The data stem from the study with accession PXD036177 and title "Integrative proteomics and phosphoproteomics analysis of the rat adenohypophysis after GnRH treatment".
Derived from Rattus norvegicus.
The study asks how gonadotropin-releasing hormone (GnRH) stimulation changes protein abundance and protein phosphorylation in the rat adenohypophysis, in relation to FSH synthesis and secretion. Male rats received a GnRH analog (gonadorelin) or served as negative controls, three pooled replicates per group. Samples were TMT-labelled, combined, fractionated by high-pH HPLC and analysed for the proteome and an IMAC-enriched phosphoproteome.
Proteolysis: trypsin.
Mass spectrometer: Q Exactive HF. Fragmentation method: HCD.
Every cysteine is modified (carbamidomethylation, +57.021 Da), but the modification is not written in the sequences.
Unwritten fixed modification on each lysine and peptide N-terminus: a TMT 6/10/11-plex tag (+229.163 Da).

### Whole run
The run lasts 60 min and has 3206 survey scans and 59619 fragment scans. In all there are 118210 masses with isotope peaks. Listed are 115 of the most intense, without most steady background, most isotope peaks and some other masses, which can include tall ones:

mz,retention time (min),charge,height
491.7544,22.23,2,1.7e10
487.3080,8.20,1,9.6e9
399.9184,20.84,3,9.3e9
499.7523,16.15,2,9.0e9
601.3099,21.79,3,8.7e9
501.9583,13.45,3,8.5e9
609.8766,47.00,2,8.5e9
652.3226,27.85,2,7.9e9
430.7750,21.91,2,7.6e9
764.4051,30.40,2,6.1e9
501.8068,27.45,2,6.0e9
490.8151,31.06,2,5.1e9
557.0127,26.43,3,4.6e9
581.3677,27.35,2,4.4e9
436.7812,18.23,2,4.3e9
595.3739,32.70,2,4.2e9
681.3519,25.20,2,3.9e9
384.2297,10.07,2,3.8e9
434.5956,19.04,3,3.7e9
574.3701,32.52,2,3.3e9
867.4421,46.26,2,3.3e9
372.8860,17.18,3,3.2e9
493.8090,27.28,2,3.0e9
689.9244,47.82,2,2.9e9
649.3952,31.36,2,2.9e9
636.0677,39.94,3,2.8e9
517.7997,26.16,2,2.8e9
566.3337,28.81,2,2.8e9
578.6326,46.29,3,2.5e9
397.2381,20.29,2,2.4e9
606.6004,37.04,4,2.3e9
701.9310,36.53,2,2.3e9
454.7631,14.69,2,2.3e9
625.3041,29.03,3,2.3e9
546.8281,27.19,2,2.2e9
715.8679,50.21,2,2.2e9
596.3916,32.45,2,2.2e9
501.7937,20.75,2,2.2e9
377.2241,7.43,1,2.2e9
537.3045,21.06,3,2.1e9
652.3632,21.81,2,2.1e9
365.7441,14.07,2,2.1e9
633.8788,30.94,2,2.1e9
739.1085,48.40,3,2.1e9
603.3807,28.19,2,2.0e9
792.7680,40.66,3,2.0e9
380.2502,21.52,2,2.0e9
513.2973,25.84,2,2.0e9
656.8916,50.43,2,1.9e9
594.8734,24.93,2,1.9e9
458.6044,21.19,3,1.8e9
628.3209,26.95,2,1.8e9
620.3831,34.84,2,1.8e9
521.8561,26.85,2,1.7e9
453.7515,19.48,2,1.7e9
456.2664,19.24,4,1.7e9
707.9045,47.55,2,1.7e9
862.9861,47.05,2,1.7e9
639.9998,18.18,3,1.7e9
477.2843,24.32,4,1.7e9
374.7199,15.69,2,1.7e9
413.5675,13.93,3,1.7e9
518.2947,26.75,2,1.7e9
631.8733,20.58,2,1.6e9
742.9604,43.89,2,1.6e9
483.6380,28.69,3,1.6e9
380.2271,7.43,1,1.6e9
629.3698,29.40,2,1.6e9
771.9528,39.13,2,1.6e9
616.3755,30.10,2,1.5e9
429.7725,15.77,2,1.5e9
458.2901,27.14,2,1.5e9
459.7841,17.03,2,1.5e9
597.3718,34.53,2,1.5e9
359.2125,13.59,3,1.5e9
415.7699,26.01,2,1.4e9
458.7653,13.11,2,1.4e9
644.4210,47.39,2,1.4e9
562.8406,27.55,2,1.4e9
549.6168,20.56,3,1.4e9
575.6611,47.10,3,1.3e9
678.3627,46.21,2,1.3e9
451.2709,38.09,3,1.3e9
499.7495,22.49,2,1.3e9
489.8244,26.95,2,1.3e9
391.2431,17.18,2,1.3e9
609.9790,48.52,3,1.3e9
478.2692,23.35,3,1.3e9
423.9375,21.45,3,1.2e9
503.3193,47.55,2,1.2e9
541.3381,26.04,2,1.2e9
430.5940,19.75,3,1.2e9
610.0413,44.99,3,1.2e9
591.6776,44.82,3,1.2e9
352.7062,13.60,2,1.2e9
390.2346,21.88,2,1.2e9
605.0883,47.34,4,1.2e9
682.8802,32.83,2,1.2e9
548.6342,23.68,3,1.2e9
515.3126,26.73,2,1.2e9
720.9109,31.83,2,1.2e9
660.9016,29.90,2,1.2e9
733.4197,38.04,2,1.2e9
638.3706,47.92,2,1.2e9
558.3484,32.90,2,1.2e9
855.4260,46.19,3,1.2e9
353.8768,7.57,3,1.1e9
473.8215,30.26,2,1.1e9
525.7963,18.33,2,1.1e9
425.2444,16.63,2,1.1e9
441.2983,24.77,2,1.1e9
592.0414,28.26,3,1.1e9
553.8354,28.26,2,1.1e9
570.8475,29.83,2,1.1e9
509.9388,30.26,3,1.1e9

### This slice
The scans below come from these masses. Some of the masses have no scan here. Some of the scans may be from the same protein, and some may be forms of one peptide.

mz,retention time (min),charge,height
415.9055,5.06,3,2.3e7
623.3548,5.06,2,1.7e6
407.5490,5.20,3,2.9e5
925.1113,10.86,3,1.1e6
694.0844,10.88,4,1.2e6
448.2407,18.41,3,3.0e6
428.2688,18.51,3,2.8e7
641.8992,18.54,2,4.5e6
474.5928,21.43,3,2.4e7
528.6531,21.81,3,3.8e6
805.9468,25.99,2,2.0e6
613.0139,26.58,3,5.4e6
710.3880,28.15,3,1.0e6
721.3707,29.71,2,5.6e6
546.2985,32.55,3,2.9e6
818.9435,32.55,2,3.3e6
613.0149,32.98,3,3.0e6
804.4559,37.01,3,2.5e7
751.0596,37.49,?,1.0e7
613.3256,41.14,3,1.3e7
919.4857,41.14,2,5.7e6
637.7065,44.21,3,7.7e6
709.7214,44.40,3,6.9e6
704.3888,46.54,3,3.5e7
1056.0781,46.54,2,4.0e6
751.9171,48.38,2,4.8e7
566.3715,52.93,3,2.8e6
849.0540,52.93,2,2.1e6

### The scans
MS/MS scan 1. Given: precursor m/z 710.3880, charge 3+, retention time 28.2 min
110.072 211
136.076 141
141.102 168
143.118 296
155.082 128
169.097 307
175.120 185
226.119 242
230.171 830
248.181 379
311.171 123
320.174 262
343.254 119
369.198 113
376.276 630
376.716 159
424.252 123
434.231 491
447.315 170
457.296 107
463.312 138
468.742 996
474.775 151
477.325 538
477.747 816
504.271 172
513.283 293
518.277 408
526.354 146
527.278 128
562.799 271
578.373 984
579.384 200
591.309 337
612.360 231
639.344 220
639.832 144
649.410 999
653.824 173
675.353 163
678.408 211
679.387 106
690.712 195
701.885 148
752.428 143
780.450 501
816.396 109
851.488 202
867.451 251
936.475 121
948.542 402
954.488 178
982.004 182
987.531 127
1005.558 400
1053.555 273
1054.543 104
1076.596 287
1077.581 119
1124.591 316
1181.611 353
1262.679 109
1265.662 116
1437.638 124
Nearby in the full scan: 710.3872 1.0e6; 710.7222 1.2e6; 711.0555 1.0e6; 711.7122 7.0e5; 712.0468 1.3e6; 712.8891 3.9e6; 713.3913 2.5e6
Leading candidate: GHSQIDSVAGPAMATTK (confident, 99%)
Protein: Diacylglycerol kinase (Dgkh, D3ZSZ6)
Peaks accounted for: Imm-H at 110.072, internal PA-CO at 141.102, internal GP at 155.082, internal PA at 169.097, internal AGP at 226.119, tag ion at 230.171, b4-H2O^2 at 311.171, b4^2 at 320.174, y1 at 376.276, b5^2 at 376.716, b2 at 424.252, b6^2 at 434.231, b7-H2O^2 at 468.742, y7^2 at 474.775, y2 at 477.325, b7^2 at 477.747, b8-H2O^2 at 518.277, b8^2 at 527.278, b9^2 at 562.799, y3 at 578.373, b10^2 at 591.309, b4 at 639.344, b11^2 at 639.832, y4 at 649.410, b12^2 at 675.353, b5 at 752.428, y5 at 780.450, y6 at 851.488, b6 at 867.451, b7-H2O at 936.475, y7 at 948.542, b7 at 954.488, y8 at 1005.558, b8 at 1053.555, y9 at 1076.596, b9 at 1124.591, b10 at 1181.611

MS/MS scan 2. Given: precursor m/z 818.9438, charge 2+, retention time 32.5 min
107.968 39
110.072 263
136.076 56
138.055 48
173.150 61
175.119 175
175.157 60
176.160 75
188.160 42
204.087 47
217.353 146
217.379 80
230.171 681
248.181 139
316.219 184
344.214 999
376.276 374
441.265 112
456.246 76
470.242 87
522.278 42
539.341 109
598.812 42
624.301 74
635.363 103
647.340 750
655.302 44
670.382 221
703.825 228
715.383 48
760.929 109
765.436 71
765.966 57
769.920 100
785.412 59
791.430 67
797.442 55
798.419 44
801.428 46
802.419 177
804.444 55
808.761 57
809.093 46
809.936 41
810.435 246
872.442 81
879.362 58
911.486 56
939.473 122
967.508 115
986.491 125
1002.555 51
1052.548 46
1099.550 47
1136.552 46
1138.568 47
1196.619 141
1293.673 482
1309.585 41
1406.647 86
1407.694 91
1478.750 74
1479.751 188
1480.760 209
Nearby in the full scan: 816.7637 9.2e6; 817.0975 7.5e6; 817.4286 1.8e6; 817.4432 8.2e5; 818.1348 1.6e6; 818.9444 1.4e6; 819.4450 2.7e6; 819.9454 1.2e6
Leading candidate: NPPINSDMYK (confident, 99%)
Protein: DNA 3'-5' helicase (Wrn, A0ABK0KWG5)
Peaks accounted for: Imm-Y at 136.076, tag ion at 230.171, a1 at 316.219, b1 at 344.214, y1 at 376.276, b2 at 441.265, y2 at 539.341, y8^2 at 598.812, internal PPINSD at 624.301, y9^2 at 647.340, y3 at 670.382, y4 at 785.412, precursor-H2O^2 at 809.936, precursor-NH3^2 at 810.435, y5 at 872.442, b7 at 967.508, y6 at 986.491, y8 at 1196.619, y9 at 1293.673

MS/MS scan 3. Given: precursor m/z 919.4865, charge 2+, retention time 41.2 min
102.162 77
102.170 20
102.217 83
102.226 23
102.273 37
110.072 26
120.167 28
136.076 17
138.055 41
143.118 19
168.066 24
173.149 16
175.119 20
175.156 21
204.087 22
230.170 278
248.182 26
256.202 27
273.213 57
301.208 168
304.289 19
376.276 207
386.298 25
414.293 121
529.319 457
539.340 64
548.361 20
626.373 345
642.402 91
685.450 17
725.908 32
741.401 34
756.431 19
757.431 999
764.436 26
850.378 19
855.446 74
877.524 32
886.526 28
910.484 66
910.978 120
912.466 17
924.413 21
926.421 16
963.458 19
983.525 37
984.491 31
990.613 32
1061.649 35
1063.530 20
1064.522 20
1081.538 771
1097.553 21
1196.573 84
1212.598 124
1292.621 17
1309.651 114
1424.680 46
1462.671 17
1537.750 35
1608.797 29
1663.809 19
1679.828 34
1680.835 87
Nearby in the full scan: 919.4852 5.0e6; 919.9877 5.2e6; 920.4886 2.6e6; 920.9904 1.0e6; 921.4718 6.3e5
Leading candidate: ALDLDPENDSYK (confident, 99%)
Protein: Small glutamine-rich tetratricopeptide repeat-containing protein beta (Sgtb, Q80W98)
Peaks accounted for: Imm-Y at 136.076, tag ion at 230.170, a1 at 273.213, b1 at 301.208, y1 at 376.276, a2 at 386.298, b2 at 414.293, b3 at 529.319, y2 at 539.340, y3 at 626.373, b4 at 642.402, y4 at 741.401, b5 at 757.431, y5 at 855.446, precursor-H2O^2 at 910.484, precursor-NH3^2 at 910.978, b7 at 983.525, y6 at 984.491, y7-H2O at 1063.530, y7-NH3 at 1064.522, y7 at 1081.538, y8 at 1196.573, b9 at 1212.598, y9-NH3 at 1292.621, y9 at 1309.651, y10 at 1424.680, y11 at 1537.750

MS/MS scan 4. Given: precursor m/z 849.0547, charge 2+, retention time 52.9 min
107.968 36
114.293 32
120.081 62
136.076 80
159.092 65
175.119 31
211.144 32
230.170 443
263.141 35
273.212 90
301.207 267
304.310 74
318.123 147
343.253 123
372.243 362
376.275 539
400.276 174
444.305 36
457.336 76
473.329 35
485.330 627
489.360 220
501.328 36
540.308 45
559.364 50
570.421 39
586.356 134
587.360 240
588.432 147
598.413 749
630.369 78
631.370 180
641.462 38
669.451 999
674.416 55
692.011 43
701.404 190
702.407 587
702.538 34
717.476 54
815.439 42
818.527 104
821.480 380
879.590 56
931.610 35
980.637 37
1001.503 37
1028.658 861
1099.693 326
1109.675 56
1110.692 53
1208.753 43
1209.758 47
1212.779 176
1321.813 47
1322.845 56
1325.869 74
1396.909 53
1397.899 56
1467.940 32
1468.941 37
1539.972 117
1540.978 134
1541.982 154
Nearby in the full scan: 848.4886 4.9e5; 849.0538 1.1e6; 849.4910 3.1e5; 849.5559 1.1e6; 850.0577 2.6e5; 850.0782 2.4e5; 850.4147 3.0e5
Leading candidate: AALLAPLTEVIK (confident, 99%)
Protein: DNA 3'-5' helicase (Wrn, A0ABK0KWG5)
Peaks accounted for: internal PL at 211.144, tag ion at 230.170, a1 at 273.212, b1 at 301.207, b2 at 372.243, y1 at 376.275, a3 at 457.336, b3 at 485.330, y2 at 489.360, internal PLTEV at 540.308, y3-H2O at 570.421, y3 at 588.432, b4 at 598.413, b5 at 669.451, y4 at 717.476, y5 at 818.527, b7 at 879.590, y6 at 931.610, b8 at 980.637, y7 at 1028.658, y8 at 1099.693, b9 at 1109.675, b10 at 1208.753, b10 iso1 at 1209.758, y9 at 1212.779, b11 at 1321.813, y10 at 1325.869, y11 at 1396.909

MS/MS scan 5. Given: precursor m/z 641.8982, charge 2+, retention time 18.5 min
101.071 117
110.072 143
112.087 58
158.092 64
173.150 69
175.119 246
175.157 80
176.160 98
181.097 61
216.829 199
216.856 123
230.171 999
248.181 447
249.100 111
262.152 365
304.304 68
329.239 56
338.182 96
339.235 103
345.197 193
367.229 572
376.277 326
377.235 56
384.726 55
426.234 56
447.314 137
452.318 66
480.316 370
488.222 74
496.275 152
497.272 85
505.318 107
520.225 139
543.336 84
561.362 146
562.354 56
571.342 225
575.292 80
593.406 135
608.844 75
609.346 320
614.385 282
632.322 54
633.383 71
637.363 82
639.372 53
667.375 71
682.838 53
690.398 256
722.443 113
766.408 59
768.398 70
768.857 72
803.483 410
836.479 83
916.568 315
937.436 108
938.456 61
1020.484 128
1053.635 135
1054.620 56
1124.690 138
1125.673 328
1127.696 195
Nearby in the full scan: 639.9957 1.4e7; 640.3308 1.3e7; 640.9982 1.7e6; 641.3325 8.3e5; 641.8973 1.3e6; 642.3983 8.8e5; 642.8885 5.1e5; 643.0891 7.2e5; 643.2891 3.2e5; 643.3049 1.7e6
Leading candidate: HIIENAK (probable, 90%); HLLENAK (unlikely, 5%)
Mass alone cannot separate the I and L versions.
Protein: SWI/SNF-related matrix-associated actin-dependent regulator of chromatin subfamily A member 4 (Smarca4, Q8K1P7) (or a close relative)
Peaks accounted for under the best match: Imm-H at 110.072, tag ion at 230.171, a1 at 339.235, b1 at 367.229, y1 at 376.277, y2 at 447.314, a2 at 452.318, b2 at 480.316, y3 at 561.362, b3 at 593.406, precursor-NH3^2 at 633.383, y4 at 690.398, b4 at 722.443, y5 at 803.483, b5 at 836.479, y6 at 916.568

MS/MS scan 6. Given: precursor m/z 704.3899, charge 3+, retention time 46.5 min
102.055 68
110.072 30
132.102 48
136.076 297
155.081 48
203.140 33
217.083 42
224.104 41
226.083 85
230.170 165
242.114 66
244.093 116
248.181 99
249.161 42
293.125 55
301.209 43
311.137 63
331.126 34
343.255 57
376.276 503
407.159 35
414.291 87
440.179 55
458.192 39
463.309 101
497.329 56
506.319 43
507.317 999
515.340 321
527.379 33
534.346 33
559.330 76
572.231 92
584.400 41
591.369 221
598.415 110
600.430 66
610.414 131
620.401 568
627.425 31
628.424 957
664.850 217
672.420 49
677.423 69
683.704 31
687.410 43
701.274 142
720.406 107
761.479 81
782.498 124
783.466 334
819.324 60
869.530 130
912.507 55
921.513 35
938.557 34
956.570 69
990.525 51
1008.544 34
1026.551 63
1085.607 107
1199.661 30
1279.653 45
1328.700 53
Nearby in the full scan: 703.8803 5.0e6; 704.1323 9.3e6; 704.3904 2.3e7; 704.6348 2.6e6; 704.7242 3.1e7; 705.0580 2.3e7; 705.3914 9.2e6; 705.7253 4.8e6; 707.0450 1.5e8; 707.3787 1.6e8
Leading candidate: ALTLPGSSENEYIMK (confident, 99%)
Protein: Exportin-2 (Cse1l, A0ABK0L107)
Peaks accounted for: Imm-E at 102.055, Imm-Y at 136.076, internal PG at 155.081, internal SE at 217.083, internal PGS-H2O at 224.104, internal EN-H2O at 226.083, tag ion at 230.170, internal PGS at 242.114, internal EN at 244.093, b1 at 301.209, internal SEN at 331.126, y1 at 376.276, internal NEY at 407.159, b2 at 414.291, internal PGSSE at 458.192, b3-H2O at 497.329, y2 at 507.317, b3 at 515.340, internal PGSSEN at 572.231, a4 at 600.430, b4-H2O at 610.414, y3 at 620.401, b4 at 628.424, b6 at 782.498, y4 at 783.466, b7 at 869.530, y5 at 912.507, b8-H2O at 938.557, b8 at 956.570, y6-H2O at 1008.544, y6 at 1026.551, b9 at 1085.607, b11 at 1328.700

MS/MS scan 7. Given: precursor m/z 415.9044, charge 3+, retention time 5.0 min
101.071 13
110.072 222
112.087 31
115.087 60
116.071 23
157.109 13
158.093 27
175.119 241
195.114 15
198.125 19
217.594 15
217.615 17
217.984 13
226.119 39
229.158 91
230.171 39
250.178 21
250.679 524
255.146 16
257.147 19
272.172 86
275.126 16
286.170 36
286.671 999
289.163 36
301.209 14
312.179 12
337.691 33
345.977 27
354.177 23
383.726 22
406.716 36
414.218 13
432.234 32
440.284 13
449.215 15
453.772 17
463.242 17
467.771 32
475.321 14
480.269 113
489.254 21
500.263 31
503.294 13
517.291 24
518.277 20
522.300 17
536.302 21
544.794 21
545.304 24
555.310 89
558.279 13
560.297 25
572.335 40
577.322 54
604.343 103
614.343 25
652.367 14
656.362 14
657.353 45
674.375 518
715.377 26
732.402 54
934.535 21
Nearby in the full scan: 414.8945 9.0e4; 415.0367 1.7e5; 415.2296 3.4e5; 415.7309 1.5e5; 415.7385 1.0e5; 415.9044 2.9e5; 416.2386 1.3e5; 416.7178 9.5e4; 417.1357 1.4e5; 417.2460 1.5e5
Leading candidate: ARDPPPAHR (confident, 99%)
Protein: Mitochondrial carrier homolog 1 (Mtch1, B0BN30)
Peaks accounted for: Imm-H at 110.072, Imm-R-NH3 at 112.087, y1-H2O at 157.109, y1-NH3 at 158.093, y1 at 175.119, internal PP at 195.114, b2^2 at 229.158, tag ion at 230.171, b3^2 at 286.671, y5^2 at 289.163, b1 at 301.209, y2 at 312.179, y6^2 at 337.691, b5^2 at 383.726, b2-NH3 at 440.284, y4-NH3 at 463.242, b7^2 at 467.771, y4 at 480.269, internal PPPAH at 500.263, b8^2 at 536.302, b3-NH3 at 555.310, y5-NH3 at 560.297, b3 at 572.335, y5 at 577.322, b4-NH3 at 652.367, y6-NH3 at 657.353, y6 at 674.375, b7 at 934.535

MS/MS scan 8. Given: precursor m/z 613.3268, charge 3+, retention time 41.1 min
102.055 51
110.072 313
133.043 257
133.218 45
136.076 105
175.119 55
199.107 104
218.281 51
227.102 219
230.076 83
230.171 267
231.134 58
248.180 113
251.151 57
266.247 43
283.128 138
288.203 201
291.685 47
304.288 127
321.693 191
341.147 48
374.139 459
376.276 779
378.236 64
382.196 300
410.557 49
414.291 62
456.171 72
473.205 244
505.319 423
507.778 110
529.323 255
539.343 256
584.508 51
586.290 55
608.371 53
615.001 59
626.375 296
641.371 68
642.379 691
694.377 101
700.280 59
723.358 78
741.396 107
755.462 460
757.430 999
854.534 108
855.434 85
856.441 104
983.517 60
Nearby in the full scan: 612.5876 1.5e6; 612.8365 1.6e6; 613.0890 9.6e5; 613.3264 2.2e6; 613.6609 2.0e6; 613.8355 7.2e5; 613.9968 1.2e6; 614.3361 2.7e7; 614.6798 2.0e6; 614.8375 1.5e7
Same neutral mass as scan 3, in a different charge state and at about the same time. Recurring here: that scan's b3, b5, b7, y1, y2, y3, y4 and y5.
Leading candidate: ALDLDPENDSYK (confident, 99%)
Protein: Small glutamine-rich tetratricopeptide repeat-containing protein beta (Sgtb, Q80W98)
Peaks accounted for: Imm-E at 102.055, Imm-Y at 136.076, tag ion at 230.171, internal PEN at 341.147, y1 at 376.276, b2 at 414.291, internal DPEN at 456.171, b3 at 529.323, y2 at 539.343, y3-H2O at 608.371, y3 at 626.375, y4 at 741.396, b5 at 757.430, y5 at 855.434, b7 at 983.517

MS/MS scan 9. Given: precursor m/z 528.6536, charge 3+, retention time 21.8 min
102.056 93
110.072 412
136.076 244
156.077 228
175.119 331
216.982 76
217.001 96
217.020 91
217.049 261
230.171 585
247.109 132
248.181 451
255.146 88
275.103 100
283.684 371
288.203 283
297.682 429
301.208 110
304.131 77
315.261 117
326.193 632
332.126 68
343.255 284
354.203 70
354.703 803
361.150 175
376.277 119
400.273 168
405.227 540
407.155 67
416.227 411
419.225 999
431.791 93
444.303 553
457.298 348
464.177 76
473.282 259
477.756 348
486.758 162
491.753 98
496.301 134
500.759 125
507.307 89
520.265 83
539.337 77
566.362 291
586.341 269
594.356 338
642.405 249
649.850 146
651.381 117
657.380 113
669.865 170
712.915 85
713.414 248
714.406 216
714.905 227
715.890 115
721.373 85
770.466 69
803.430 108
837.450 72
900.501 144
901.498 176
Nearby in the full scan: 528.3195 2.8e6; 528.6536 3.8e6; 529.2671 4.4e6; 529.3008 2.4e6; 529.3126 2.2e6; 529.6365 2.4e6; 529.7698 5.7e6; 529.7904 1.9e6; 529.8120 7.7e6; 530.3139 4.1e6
Leading candidate: unassigned

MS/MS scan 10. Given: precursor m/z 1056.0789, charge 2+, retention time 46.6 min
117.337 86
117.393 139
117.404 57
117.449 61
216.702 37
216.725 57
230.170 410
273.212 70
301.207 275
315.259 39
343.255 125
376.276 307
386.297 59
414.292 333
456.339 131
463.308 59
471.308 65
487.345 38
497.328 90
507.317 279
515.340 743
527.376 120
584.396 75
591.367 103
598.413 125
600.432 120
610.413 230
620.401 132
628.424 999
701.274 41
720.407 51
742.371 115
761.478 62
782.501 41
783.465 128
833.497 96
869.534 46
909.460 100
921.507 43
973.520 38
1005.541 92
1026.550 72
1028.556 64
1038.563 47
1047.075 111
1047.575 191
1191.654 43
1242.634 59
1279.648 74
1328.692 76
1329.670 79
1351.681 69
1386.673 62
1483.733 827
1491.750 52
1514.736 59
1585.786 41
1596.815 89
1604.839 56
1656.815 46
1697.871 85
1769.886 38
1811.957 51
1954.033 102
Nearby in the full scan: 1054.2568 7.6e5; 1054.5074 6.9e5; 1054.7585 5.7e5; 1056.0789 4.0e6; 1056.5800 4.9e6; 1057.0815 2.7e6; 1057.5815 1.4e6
Same neutral mass as scan 6, in a different charge state and at about the same time. Recurring here: that scan's b6, b7, b11, y1, y2, y3, y4 and y6.
Leading candidate: ALTLPGSSENEYIMK (confident, 99%)
Protein: Exportin-2 (Cse1l, A0ABK0L107)
Peaks accounted for: tag ion at 230.170, a1 at 273.212, b1 at 301.207, y1 at 376.276, a2 at 386.297, b2 at 414.292, a3 at 487.345, b3-H2O at 497.328, y2 at 507.317, b3 at 515.340, a4 at 600.432, b4-H2O at 610.413, y3 at 620.401, b4 at 628.424, y11^2 at 742.371, b6 at 782.501, y4 at 783.465, b7 at 869.534, y6 at 1026.550, precursor-H2O^2 at 1047.075, precursor-H2O^2 iso1 at 1047.575, y8 at 1242.634, b11 at 1328.692, y9 at 1329.670, y10 at 1386.673, y11 at 1483.733, b12 at 1491.750, y12 at 1596.815, b13 at 1604.839, y13 at 1697.871

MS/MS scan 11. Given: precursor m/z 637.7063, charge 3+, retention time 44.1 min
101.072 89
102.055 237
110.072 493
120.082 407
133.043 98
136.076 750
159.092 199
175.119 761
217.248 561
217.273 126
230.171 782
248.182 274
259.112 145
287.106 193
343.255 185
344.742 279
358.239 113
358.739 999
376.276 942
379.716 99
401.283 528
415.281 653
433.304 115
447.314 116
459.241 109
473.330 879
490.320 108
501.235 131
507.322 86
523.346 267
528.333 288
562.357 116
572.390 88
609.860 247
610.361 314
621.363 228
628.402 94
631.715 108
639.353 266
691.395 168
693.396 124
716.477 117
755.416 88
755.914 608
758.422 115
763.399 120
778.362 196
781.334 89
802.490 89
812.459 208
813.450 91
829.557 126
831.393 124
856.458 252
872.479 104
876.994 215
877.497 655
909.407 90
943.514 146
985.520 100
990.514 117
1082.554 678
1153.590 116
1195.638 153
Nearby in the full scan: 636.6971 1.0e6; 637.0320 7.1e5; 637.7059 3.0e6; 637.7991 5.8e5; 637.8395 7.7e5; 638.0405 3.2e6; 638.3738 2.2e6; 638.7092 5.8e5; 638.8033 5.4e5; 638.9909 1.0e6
Leading candidate: KELPEYYELIR (confident, 99%)
Protein: SWI/SNF-related matrix-associated actin-dependent regulator of chromatin subfamily A member 4 (Smarca4, Q8K1P7)
Peaks accounted for: Imm-E at 102.055, Imm-Y at 136.076, y1 at 175.119, tag ion at 230.171, b2^2 at 358.739, y3 at 401.283, b3^2 at 415.281, b5^2 at 528.333, b6^2 at 609.860, b6^2 iso1 at 610.361, b7^2 at 691.395, y5 at 693.396, b2 at 716.477, b8^2 at 755.914, b9^2 at 812.459, b3 at 829.557, y6 at 856.458, y8 at 1082.554, y9 at 1195.638

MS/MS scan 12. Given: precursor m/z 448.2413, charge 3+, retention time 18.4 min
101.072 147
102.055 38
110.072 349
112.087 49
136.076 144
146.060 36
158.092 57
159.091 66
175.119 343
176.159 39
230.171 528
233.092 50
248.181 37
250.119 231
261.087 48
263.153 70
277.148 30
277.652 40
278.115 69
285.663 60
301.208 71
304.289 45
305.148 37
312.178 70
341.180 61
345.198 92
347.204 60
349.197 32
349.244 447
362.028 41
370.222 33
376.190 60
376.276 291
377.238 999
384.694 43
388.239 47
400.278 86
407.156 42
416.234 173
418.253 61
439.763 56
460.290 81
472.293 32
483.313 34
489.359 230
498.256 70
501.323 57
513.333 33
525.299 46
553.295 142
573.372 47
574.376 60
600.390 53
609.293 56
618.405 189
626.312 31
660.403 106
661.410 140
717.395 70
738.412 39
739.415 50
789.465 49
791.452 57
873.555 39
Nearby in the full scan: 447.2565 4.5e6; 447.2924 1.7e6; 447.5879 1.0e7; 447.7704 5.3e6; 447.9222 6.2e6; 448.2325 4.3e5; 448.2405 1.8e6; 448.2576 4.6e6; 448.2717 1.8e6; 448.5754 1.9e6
Leading candidate: no confident match
A peptide near this m/z would explain some peaks: DAHQSLLATR, 3+, precursor 447.59. Ions: y1 at 175.119, y3 at 347.204, b2 at 416.234, y4 at 460.290, b3 at 553.295, y5 at 573.372, y6 at 660.403

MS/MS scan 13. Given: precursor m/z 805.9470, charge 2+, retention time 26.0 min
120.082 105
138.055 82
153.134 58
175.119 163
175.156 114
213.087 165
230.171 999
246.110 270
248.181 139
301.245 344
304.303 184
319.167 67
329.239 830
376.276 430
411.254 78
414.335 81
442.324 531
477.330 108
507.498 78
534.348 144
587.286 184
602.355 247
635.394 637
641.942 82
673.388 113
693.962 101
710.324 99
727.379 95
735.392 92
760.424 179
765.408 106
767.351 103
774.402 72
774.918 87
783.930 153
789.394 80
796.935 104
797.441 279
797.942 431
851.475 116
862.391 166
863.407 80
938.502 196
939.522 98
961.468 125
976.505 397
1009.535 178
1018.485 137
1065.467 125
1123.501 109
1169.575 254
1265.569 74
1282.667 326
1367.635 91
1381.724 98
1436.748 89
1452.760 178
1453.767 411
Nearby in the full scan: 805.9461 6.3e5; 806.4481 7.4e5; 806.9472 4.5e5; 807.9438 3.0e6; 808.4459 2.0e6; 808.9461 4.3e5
Leading candidate: VICASTDTGTK (confident, 99%)
Protein: DNA 3'-5' helicase (Wrn, A0ABK0KWG5)
Peaks accounted for: tag ion at 230.171, a1 at 301.245, b1 at 329.239, y1 at 376.276, a2 at 414.335, b2 at 442.324, y2 at 477.330, y3 at 534.348, b3 at 602.355, y4 at 635.394, b4 at 673.388, b5 at 760.424, precursor-H2O^2 at 796.935, precursor-NH3^2 at 797.441, precursor-NH3^2 iso1 at 797.942, y6 at 851.475, y7 at 938.502, b7 at 976.505, y8 at 1009.535, y9 at 1169.575, y10 at 1282.667

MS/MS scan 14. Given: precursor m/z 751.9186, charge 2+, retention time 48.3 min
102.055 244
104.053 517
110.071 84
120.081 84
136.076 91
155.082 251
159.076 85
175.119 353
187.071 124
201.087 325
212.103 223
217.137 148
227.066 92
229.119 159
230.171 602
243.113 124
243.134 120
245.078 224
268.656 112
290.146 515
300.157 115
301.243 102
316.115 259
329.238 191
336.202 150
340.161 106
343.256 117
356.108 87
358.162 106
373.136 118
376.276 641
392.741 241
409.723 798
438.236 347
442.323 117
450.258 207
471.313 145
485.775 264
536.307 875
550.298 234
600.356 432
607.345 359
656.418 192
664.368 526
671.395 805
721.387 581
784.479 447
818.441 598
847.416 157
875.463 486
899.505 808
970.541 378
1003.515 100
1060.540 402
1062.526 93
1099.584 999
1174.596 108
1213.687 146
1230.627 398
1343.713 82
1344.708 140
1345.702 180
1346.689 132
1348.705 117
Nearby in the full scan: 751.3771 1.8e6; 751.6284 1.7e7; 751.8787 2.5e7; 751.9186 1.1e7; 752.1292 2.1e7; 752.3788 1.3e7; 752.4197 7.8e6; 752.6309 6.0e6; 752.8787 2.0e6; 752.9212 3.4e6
Leading candidate: VLVDSLLEDDR (probable, 90%)
Protein: Nucleoporin 205 (Nup205, A0A8I5ZJ67)
Peaks accounted for: Imm-E at 102.055, y1 at 175.119, tag ion at 230.171, y2 at 290.146, a1 at 301.243, b1 at 329.238, b2 at 442.323, b4 at 656.418, y7 at 847.416, y10 at 1174.596, b9 at 1213.687

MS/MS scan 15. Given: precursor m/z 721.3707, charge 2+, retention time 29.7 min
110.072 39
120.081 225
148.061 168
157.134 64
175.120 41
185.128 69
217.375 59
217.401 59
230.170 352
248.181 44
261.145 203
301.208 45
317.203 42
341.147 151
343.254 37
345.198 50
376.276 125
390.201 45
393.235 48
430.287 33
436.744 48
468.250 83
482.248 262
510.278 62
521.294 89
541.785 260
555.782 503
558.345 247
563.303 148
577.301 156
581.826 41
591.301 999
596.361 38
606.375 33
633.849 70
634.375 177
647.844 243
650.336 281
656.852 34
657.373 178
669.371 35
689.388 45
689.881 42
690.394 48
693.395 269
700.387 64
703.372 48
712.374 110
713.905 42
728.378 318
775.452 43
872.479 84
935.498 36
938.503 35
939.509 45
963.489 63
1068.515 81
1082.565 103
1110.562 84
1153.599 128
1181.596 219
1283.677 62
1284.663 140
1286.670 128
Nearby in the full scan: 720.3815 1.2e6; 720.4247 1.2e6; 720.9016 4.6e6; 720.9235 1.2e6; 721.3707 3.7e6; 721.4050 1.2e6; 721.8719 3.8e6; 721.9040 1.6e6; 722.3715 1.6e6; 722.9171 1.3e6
Leading candidate: RVSSGSCFALE (probable, 90%)
Protein: Mitochondrial carrier homolog 1 (Mtch1, B0BN30)
Peaks accounted for: Imm-F at 120.081, y1 at 148.061, tag ion at 230.170, y2 at 261.145, b7^2 at 482.248, b8^2 at 555.782, b9^2 at 591.301, b10^2 at 647.844, a7 at 935.498, b7 at 963.489, a8 at 1082.565, b8 at 1110.562, a9 at 1153.599, b9 at 1181.596

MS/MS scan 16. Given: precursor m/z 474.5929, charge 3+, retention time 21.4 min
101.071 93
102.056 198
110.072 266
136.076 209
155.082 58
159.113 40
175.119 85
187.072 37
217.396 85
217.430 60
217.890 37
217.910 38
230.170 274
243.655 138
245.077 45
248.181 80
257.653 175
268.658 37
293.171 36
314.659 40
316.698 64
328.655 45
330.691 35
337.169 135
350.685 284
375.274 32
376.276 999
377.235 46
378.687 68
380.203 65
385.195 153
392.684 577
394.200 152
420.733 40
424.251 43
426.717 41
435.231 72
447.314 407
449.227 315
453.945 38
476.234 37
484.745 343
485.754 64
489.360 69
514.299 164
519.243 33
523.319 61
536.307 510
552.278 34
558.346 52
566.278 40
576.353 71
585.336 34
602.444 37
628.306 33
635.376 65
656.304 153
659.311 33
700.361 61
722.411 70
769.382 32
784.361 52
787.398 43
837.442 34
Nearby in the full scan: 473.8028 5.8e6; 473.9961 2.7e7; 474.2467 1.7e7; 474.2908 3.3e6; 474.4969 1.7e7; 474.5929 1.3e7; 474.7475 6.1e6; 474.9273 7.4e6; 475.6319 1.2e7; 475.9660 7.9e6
Leading candidate: FHADSVCK (confident, 99%)
Protein: DET1- and DDB1-associated protein 1 (Dda1, D4AED2)
Peaks accounted for: Imm-H at 110.072, internal AD at 187.072, tag ion at 230.170, b2^2 at 257.653, y2^2 at 268.658, b3^2 at 293.171, b4^2 at 350.685, y1 at 376.276, b1 at 377.235, b5-H2O^2 at 385.195, b5^2 at 394.200, b2 at 514.299, y2 at 536.307, b3 at 585.336, y3 at 635.376, b4 at 700.361, y4 at 722.411, b5-H2O at 769.382, b5 at 787.398, y5 at 837.442

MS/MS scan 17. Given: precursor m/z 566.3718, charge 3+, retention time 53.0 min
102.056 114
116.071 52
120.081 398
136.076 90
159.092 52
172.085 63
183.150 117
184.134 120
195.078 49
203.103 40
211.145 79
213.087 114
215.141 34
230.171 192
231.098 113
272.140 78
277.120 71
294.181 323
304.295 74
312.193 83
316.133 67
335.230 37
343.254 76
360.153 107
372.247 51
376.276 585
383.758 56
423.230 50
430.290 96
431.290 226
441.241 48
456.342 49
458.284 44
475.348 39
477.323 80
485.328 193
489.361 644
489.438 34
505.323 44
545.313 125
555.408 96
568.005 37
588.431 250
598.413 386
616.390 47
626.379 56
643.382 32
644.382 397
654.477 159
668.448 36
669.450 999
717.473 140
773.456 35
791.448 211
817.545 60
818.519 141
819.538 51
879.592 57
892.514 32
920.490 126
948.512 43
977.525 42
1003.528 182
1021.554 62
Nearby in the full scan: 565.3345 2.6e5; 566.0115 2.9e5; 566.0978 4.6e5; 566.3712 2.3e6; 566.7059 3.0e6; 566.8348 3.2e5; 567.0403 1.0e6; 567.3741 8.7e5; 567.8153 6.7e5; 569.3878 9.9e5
Same neutral mass as scan 4, at another charge and at about the same time. The peaks in common include that scan's b4, b5, b7, y1, y2, y3, y4 and y5.
Leading candidate: AALLAPLTEVIK (confident, 99%)
Protein: DNA 3'-5' helicase (Wrn, A0ABK0KWG5)
Peaks accounted for: Imm-E at 102.056, internal PL-CO at 183.150, internal TE-CO at 203.103, internal PL at 211.145, internal TE-H2O at 213.087, internal LT at 215.141, tag ion at 230.171, internal TE at 231.098, internal PLT-H2O at 294.181, internal PLT at 312.193, b2 at 372.247, y1 at 376.276, b3 at 485.328, y2 at 489.361, y3 at 588.431, b4 at 598.413, b5 at 669.450, y4 at 717.473, y5 at 818.519, b7 at 879.592

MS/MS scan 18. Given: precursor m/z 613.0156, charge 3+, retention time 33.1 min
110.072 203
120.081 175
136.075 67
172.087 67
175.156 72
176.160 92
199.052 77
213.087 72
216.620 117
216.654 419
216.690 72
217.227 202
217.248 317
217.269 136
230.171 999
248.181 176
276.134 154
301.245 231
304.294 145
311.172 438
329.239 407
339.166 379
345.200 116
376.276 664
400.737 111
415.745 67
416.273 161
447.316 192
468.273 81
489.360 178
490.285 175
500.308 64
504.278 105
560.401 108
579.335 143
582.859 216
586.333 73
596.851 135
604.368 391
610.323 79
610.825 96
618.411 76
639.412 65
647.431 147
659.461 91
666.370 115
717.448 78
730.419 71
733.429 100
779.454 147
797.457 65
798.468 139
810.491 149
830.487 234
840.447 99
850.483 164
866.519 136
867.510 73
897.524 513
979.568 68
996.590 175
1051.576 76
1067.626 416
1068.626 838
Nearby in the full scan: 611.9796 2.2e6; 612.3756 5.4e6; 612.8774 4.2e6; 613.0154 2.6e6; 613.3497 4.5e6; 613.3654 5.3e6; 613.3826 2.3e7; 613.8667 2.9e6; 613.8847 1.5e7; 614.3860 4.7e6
Leading candidate: RYPTPYPDELK (likely, 65%); something else (unlikely, 35%)
Protein: Erbin (Erbin, A0A8I6AE43), if the peptide is right
Peaks accounted for: Imm-Y at 136.075, tag ion at 230.171, y1 at 376.276, y5^2 at 415.745, y2 at 489.360, b6^2 at 504.278, b8^2 at 610.323, b8^2 iso1 at 610.825, y3 at 618.411, b4-NH3 at 730.419, y4 at 733.429, y5 at 830.487

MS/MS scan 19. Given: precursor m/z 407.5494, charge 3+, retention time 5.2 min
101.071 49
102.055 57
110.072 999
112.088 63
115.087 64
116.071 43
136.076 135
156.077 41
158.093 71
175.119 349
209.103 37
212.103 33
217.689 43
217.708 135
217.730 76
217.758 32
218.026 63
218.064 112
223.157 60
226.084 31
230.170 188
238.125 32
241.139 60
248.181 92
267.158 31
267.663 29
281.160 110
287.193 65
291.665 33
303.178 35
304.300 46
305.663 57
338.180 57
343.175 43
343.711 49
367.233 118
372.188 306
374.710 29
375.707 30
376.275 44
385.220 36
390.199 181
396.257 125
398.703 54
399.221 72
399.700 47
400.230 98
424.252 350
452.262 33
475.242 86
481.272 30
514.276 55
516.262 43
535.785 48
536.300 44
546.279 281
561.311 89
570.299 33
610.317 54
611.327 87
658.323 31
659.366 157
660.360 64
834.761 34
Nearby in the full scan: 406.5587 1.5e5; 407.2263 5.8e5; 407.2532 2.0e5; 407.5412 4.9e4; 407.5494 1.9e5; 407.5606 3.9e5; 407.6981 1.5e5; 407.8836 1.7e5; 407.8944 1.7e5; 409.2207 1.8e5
Leading candidate: HNEPNPQR (confident, 99%)
Protein: Beta-1,4-galactosyltransferase (B4galt2, A0ABK0LW81)
Peaks accounted for: Imm-Q at 101.071, Imm-E at 102.055, Imm-H at 110.072, Imm-R-NH3 at 112.088, y1-NH3 at 158.093, y1 at 175.119, tag ion at 230.170, b2^2 at 241.139, y2 at 303.178, b3^2 at 305.663, b1 at 367.233, y3 at 400.230, b2 at 481.272, y4 at 514.276, b3 at 610.317, y5 at 611.327

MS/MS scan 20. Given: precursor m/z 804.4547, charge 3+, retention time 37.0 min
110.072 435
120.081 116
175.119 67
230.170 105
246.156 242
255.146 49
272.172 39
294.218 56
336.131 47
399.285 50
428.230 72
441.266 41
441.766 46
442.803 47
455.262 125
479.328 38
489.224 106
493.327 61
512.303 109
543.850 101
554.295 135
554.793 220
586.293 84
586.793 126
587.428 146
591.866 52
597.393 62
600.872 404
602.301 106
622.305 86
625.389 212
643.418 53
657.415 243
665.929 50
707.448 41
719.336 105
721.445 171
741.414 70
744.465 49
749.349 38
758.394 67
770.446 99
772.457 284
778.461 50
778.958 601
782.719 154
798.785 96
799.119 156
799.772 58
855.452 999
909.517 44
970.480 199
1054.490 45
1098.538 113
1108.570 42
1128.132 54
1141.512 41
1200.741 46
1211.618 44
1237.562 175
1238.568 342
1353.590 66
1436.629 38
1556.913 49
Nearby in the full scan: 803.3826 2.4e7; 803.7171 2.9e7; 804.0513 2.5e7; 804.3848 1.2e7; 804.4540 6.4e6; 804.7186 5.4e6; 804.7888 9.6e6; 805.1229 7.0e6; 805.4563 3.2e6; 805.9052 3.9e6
Leading candidate: KPISTTNLQDPGVLGCPR (confident, 99%)
Protein: Nucleoporin 205 (Nup205, A0A8I5ZJ67)
Peaks accounted for: y1 at 175.119, tag ion at 230.170, y2-NH3 at 255.146, y2 at 272.172, b1^2 at 294.218, b3^2 at 399.285, y8^2 at 428.230, b4^2 at 442.803, y4 at 489.224, b5^2 at 493.327, b6^2 at 543.850, b1 at 587.428, b7-H2O^2 at 591.866, b7^2 at 600.872, b8^2 at 657.415, b9^2 at 721.445, y7 at 758.394, b10-NH3^2 at 770.446, b10^2 at 778.958, precursor-NH3^3 at 798.785, precursor-NH3^3 iso1 at 799.119, y8 at 855.452, y9 at 970.480, y10 at 1098.538, b7 at 1200.741, y11 at 1211.618, b10 at 1556.913
Probable co-eluting peptide: GPQLFHM[Oxidation]DPSGTFVQCDAR, 3+, precursor 803.39. Ions: y2 at 246.156, b3 at 512.303, b4 at 625.389, b5 at 772.457, b6 at 909.517, y11 at 1237.562

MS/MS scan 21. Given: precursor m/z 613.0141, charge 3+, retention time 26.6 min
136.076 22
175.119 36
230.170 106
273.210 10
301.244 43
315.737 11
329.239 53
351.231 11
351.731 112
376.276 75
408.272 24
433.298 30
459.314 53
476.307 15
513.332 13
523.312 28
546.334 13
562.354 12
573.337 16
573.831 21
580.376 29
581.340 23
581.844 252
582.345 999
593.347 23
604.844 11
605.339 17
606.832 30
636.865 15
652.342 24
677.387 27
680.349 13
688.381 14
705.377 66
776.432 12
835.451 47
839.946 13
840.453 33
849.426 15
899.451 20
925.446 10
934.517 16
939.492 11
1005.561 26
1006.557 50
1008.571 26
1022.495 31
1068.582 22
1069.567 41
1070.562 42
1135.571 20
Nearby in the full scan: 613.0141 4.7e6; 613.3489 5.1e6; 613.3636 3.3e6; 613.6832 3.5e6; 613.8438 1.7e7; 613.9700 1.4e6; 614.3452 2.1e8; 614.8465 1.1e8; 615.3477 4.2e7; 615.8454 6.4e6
Leading candidate: KDLPSADSVQYR (probable, 90%)
Protein: Nucleoporin 205 (Nup205, A0A8I5ZJ67)
Peaks accounted for: Imm-Y at 136.076, y1 at 175.119, tag ion at 230.170, b2^2 at 351.731, b3^2 at 408.272, b7^2 at 593.347, b8^2 at 636.865, y5 at 652.342, b9-H2O^2 at 677.387, y8 at 925.446, y9 at 1022.495, y10 at 1135.571

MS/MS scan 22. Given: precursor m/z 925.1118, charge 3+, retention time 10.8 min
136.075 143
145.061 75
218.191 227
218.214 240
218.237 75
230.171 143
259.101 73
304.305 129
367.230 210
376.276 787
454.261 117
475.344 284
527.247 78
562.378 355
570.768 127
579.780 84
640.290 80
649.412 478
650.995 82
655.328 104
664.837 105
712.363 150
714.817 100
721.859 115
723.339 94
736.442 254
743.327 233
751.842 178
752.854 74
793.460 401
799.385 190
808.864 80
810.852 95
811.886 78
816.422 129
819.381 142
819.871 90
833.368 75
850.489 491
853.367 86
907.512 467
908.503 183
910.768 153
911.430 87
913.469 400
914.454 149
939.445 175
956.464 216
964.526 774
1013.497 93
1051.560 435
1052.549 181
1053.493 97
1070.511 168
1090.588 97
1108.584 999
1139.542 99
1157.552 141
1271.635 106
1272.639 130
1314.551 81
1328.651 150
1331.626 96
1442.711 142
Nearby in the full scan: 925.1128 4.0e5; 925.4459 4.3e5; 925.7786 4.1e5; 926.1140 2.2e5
Leading candidate: HSSGGGSR[Deamidated]GGSSSGGGYGSGGGGSSSVK (probable, 90%)
Protein: Keratin, type II cytoskeletal 2 epidermal (KRT2, P35908, Homo sapiens) (or a close relative), a common contaminant
Peaks accounted for: Imm-Y at 136.075, internal SG at 145.061, tag ion at 230.171, b1 at 367.230, y1 at 376.276, b2 at 454.261, y2 at 475.344, b10-NH3^2 at 527.247, y3 at 562.378, b11-NH3^2 at 570.768, y4 at 649.412, b5 at 655.328, y13^2 at 664.837, b6 at 712.363, b15-NH3^2 at 714.817, y15^2 at 721.859, b15^2 at 723.339, y5 at 736.442, b16-NH3^2 at 743.327, b16^2 at 751.842, y6 at 793.460, b7 at 799.385, b17^2 at 833.368, y7 at 850.489, b18-NH3^2 at 853.367, y8 at 907.512, b8-NH3 at 939.445, b8 at 956.464, y9 at 964.526, b9 at 1013.497, y10 at 1051.560, b10-NH3 at 1053.493, b10 at 1070.511, y11-H2O at 1090.588, y11 at 1108.584, b11-H2O at 1139.542, b11 at 1157.552, y12 at 1271.635, y12 iso1 at 1272.639, y13 at 1328.651, b13 at 1331.626, y15 at 1442.711

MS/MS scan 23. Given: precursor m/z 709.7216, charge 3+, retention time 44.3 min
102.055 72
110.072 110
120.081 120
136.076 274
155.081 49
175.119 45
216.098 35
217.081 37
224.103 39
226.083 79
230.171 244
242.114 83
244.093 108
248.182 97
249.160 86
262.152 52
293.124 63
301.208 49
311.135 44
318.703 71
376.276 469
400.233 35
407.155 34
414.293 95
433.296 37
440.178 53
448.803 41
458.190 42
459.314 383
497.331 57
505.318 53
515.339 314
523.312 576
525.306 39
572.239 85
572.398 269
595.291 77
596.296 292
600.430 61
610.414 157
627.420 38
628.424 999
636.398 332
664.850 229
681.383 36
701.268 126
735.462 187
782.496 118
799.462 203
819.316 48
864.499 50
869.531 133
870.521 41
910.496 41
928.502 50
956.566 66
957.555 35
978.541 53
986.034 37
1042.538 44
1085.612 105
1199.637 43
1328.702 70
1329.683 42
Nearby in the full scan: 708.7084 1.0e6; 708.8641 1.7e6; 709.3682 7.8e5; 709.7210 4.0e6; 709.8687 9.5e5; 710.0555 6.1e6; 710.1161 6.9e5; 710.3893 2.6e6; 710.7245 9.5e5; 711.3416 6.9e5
Compared with scan 6, this peptide measures about 16.00 Da heavier. Shared peaks include that scan's b3, b4, b6, b7, b8, b9, b11 and y1. Shifted by that mass: that scan's y2 to 523.312, y3 to 636.398, y4 to 799.462, y5 to 928.502, y6 to 1042.538.
Leading candidate: ALTLPGSSENEYIM[Oxidation]K (confident, 99%)
Protein: Exportin-2 (Cse1l, A0ABK0L107)
Peaks accounted for: Imm-E at 102.055, Imm-Y at 136.076, internal PG at 155.081, internal EN-CO at 216.098, internal SE at 217.081, internal PGS-H2O at 224.103, internal EN-H2O at 226.083, tag ion at 230.171, internal PGS at 242.114, internal EN at 244.093, b1 at 301.208, y3^2 at 318.703, y1 at 376.276, y4^2 at 400.233, internal NEY at 407.155, b2 at 414.293, internal PGSSE at 458.190, y2-CH4SO at 459.314, b3-H2O at 497.331, b3 at 515.339, y2 at 523.312, y3-CH4SO at 572.398, a4 at 600.430, b4-H2O at 610.414, b4 at 628.424, y3 at 636.398, y4-CH4SO at 735.462, b6 at 782.496, y4 at 799.462, y5-CH4SO at 864.499, b7 at 869.531, y5-H2O at 910.496, y5 at 928.502, b8 at 956.566, y6-CH4SO at 978.541, y6 at 1042.538, b9 at 1085.612, b10 at 1199.637, b11 at 1328.702

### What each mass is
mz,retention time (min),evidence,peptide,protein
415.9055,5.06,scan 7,ARDPPPAHR,Mtch1
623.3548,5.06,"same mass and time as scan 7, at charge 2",ARDPPPAHR,Mtch1
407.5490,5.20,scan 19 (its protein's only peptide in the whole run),HNEPNPQR,B4galt2 (rests on one peptide)
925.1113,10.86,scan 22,HSSGGGSR[Deamidated]GGSSSGGGYGSGGGGSSSVK,"KRT2 of Homo sapiens (or a close relative), a contaminant"
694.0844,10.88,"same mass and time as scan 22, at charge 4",HSSGGGSR[Deamidated]GGSSSGGGYGSGGGGSSSVK,"KRT2 of Homo sapiens (or a close relative), a contaminant"
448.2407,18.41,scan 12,not assigned,-
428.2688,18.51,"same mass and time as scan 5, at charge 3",HIIENAK,Smarca4 (or a close relative)
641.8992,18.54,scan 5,HIIENAK,Smarca4 (or a close relative)
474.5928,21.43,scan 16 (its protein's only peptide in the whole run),FHADSVCK,Dda1 (rests on one peptide)
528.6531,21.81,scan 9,not assigned,-
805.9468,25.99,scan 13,VICASTDTGTK,Wrn
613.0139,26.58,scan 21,KDLPSADSVQYR,Nup205
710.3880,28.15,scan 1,GHSQIDSVAGPAMATTK,Dgkh
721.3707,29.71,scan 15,RVSSGSCFALE,Mtch1
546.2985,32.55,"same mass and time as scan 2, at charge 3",NPPINSDMYK,Wrn
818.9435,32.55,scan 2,NPPINSDMYK,Wrn
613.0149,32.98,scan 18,RYPTPYPDELK (uncertain),"Erbin, if the peptide is right"
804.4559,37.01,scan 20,KPISTTNLQDPGVLGCPR,Nup205
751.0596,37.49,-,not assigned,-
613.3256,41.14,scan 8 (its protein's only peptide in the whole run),ALDLDPENDSYK,Sgtb (rests on one peptide)
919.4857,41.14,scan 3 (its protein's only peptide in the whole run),ALDLDPENDSYK,Sgtb (rests on one peptide)
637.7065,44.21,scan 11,KELPEYYELIR,Smarca4
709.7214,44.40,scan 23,ALTLPGSSENEYIM[Oxidation]K,Cse1l
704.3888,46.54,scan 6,ALTLPGSSENEYIMK,Cse1l
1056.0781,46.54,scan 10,ALTLPGSSENEYIMK,Cse1l
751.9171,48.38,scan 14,VLVDSLLEDDR,Nup205
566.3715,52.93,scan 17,AALLAPLTEVIK,Wrn
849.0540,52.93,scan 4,AALLAPLTEVIK,Wrn

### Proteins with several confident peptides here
- Scans 2, 4, 13 and 17: 3 peptides of DNA 3'-5' helicase (Wrn, A0ABK0KWG5). These scans cover residues 353-363, 1235-1246 and 1348-1357 of its 1461 residues.
- Scans 5 and 11: 2 peptides of SWI/SNF-related matrix-associated actin-dependent regulator of chromatin subfamily A member 4 (Smarca4, Q8K1P7). These scans cover residues 705-711 and 1458-1468 of its 1613 residues. 1 of the peptides could also come from a close relative.
- Scans 7 and 15: 2 peptides of Mitochondrial carrier homolog 1 (Mtch1, B0BN30). These scans cover residues 40-48 and 379-389 of its 389 residues.
- Scans 14, 20 and 21: 3 peptides of Nucleoporin 205 (Nup205, A0A8I5ZJ67). These scans cover residues 612-623, 1054-1071 and 1565-1575 of its 2049 residues.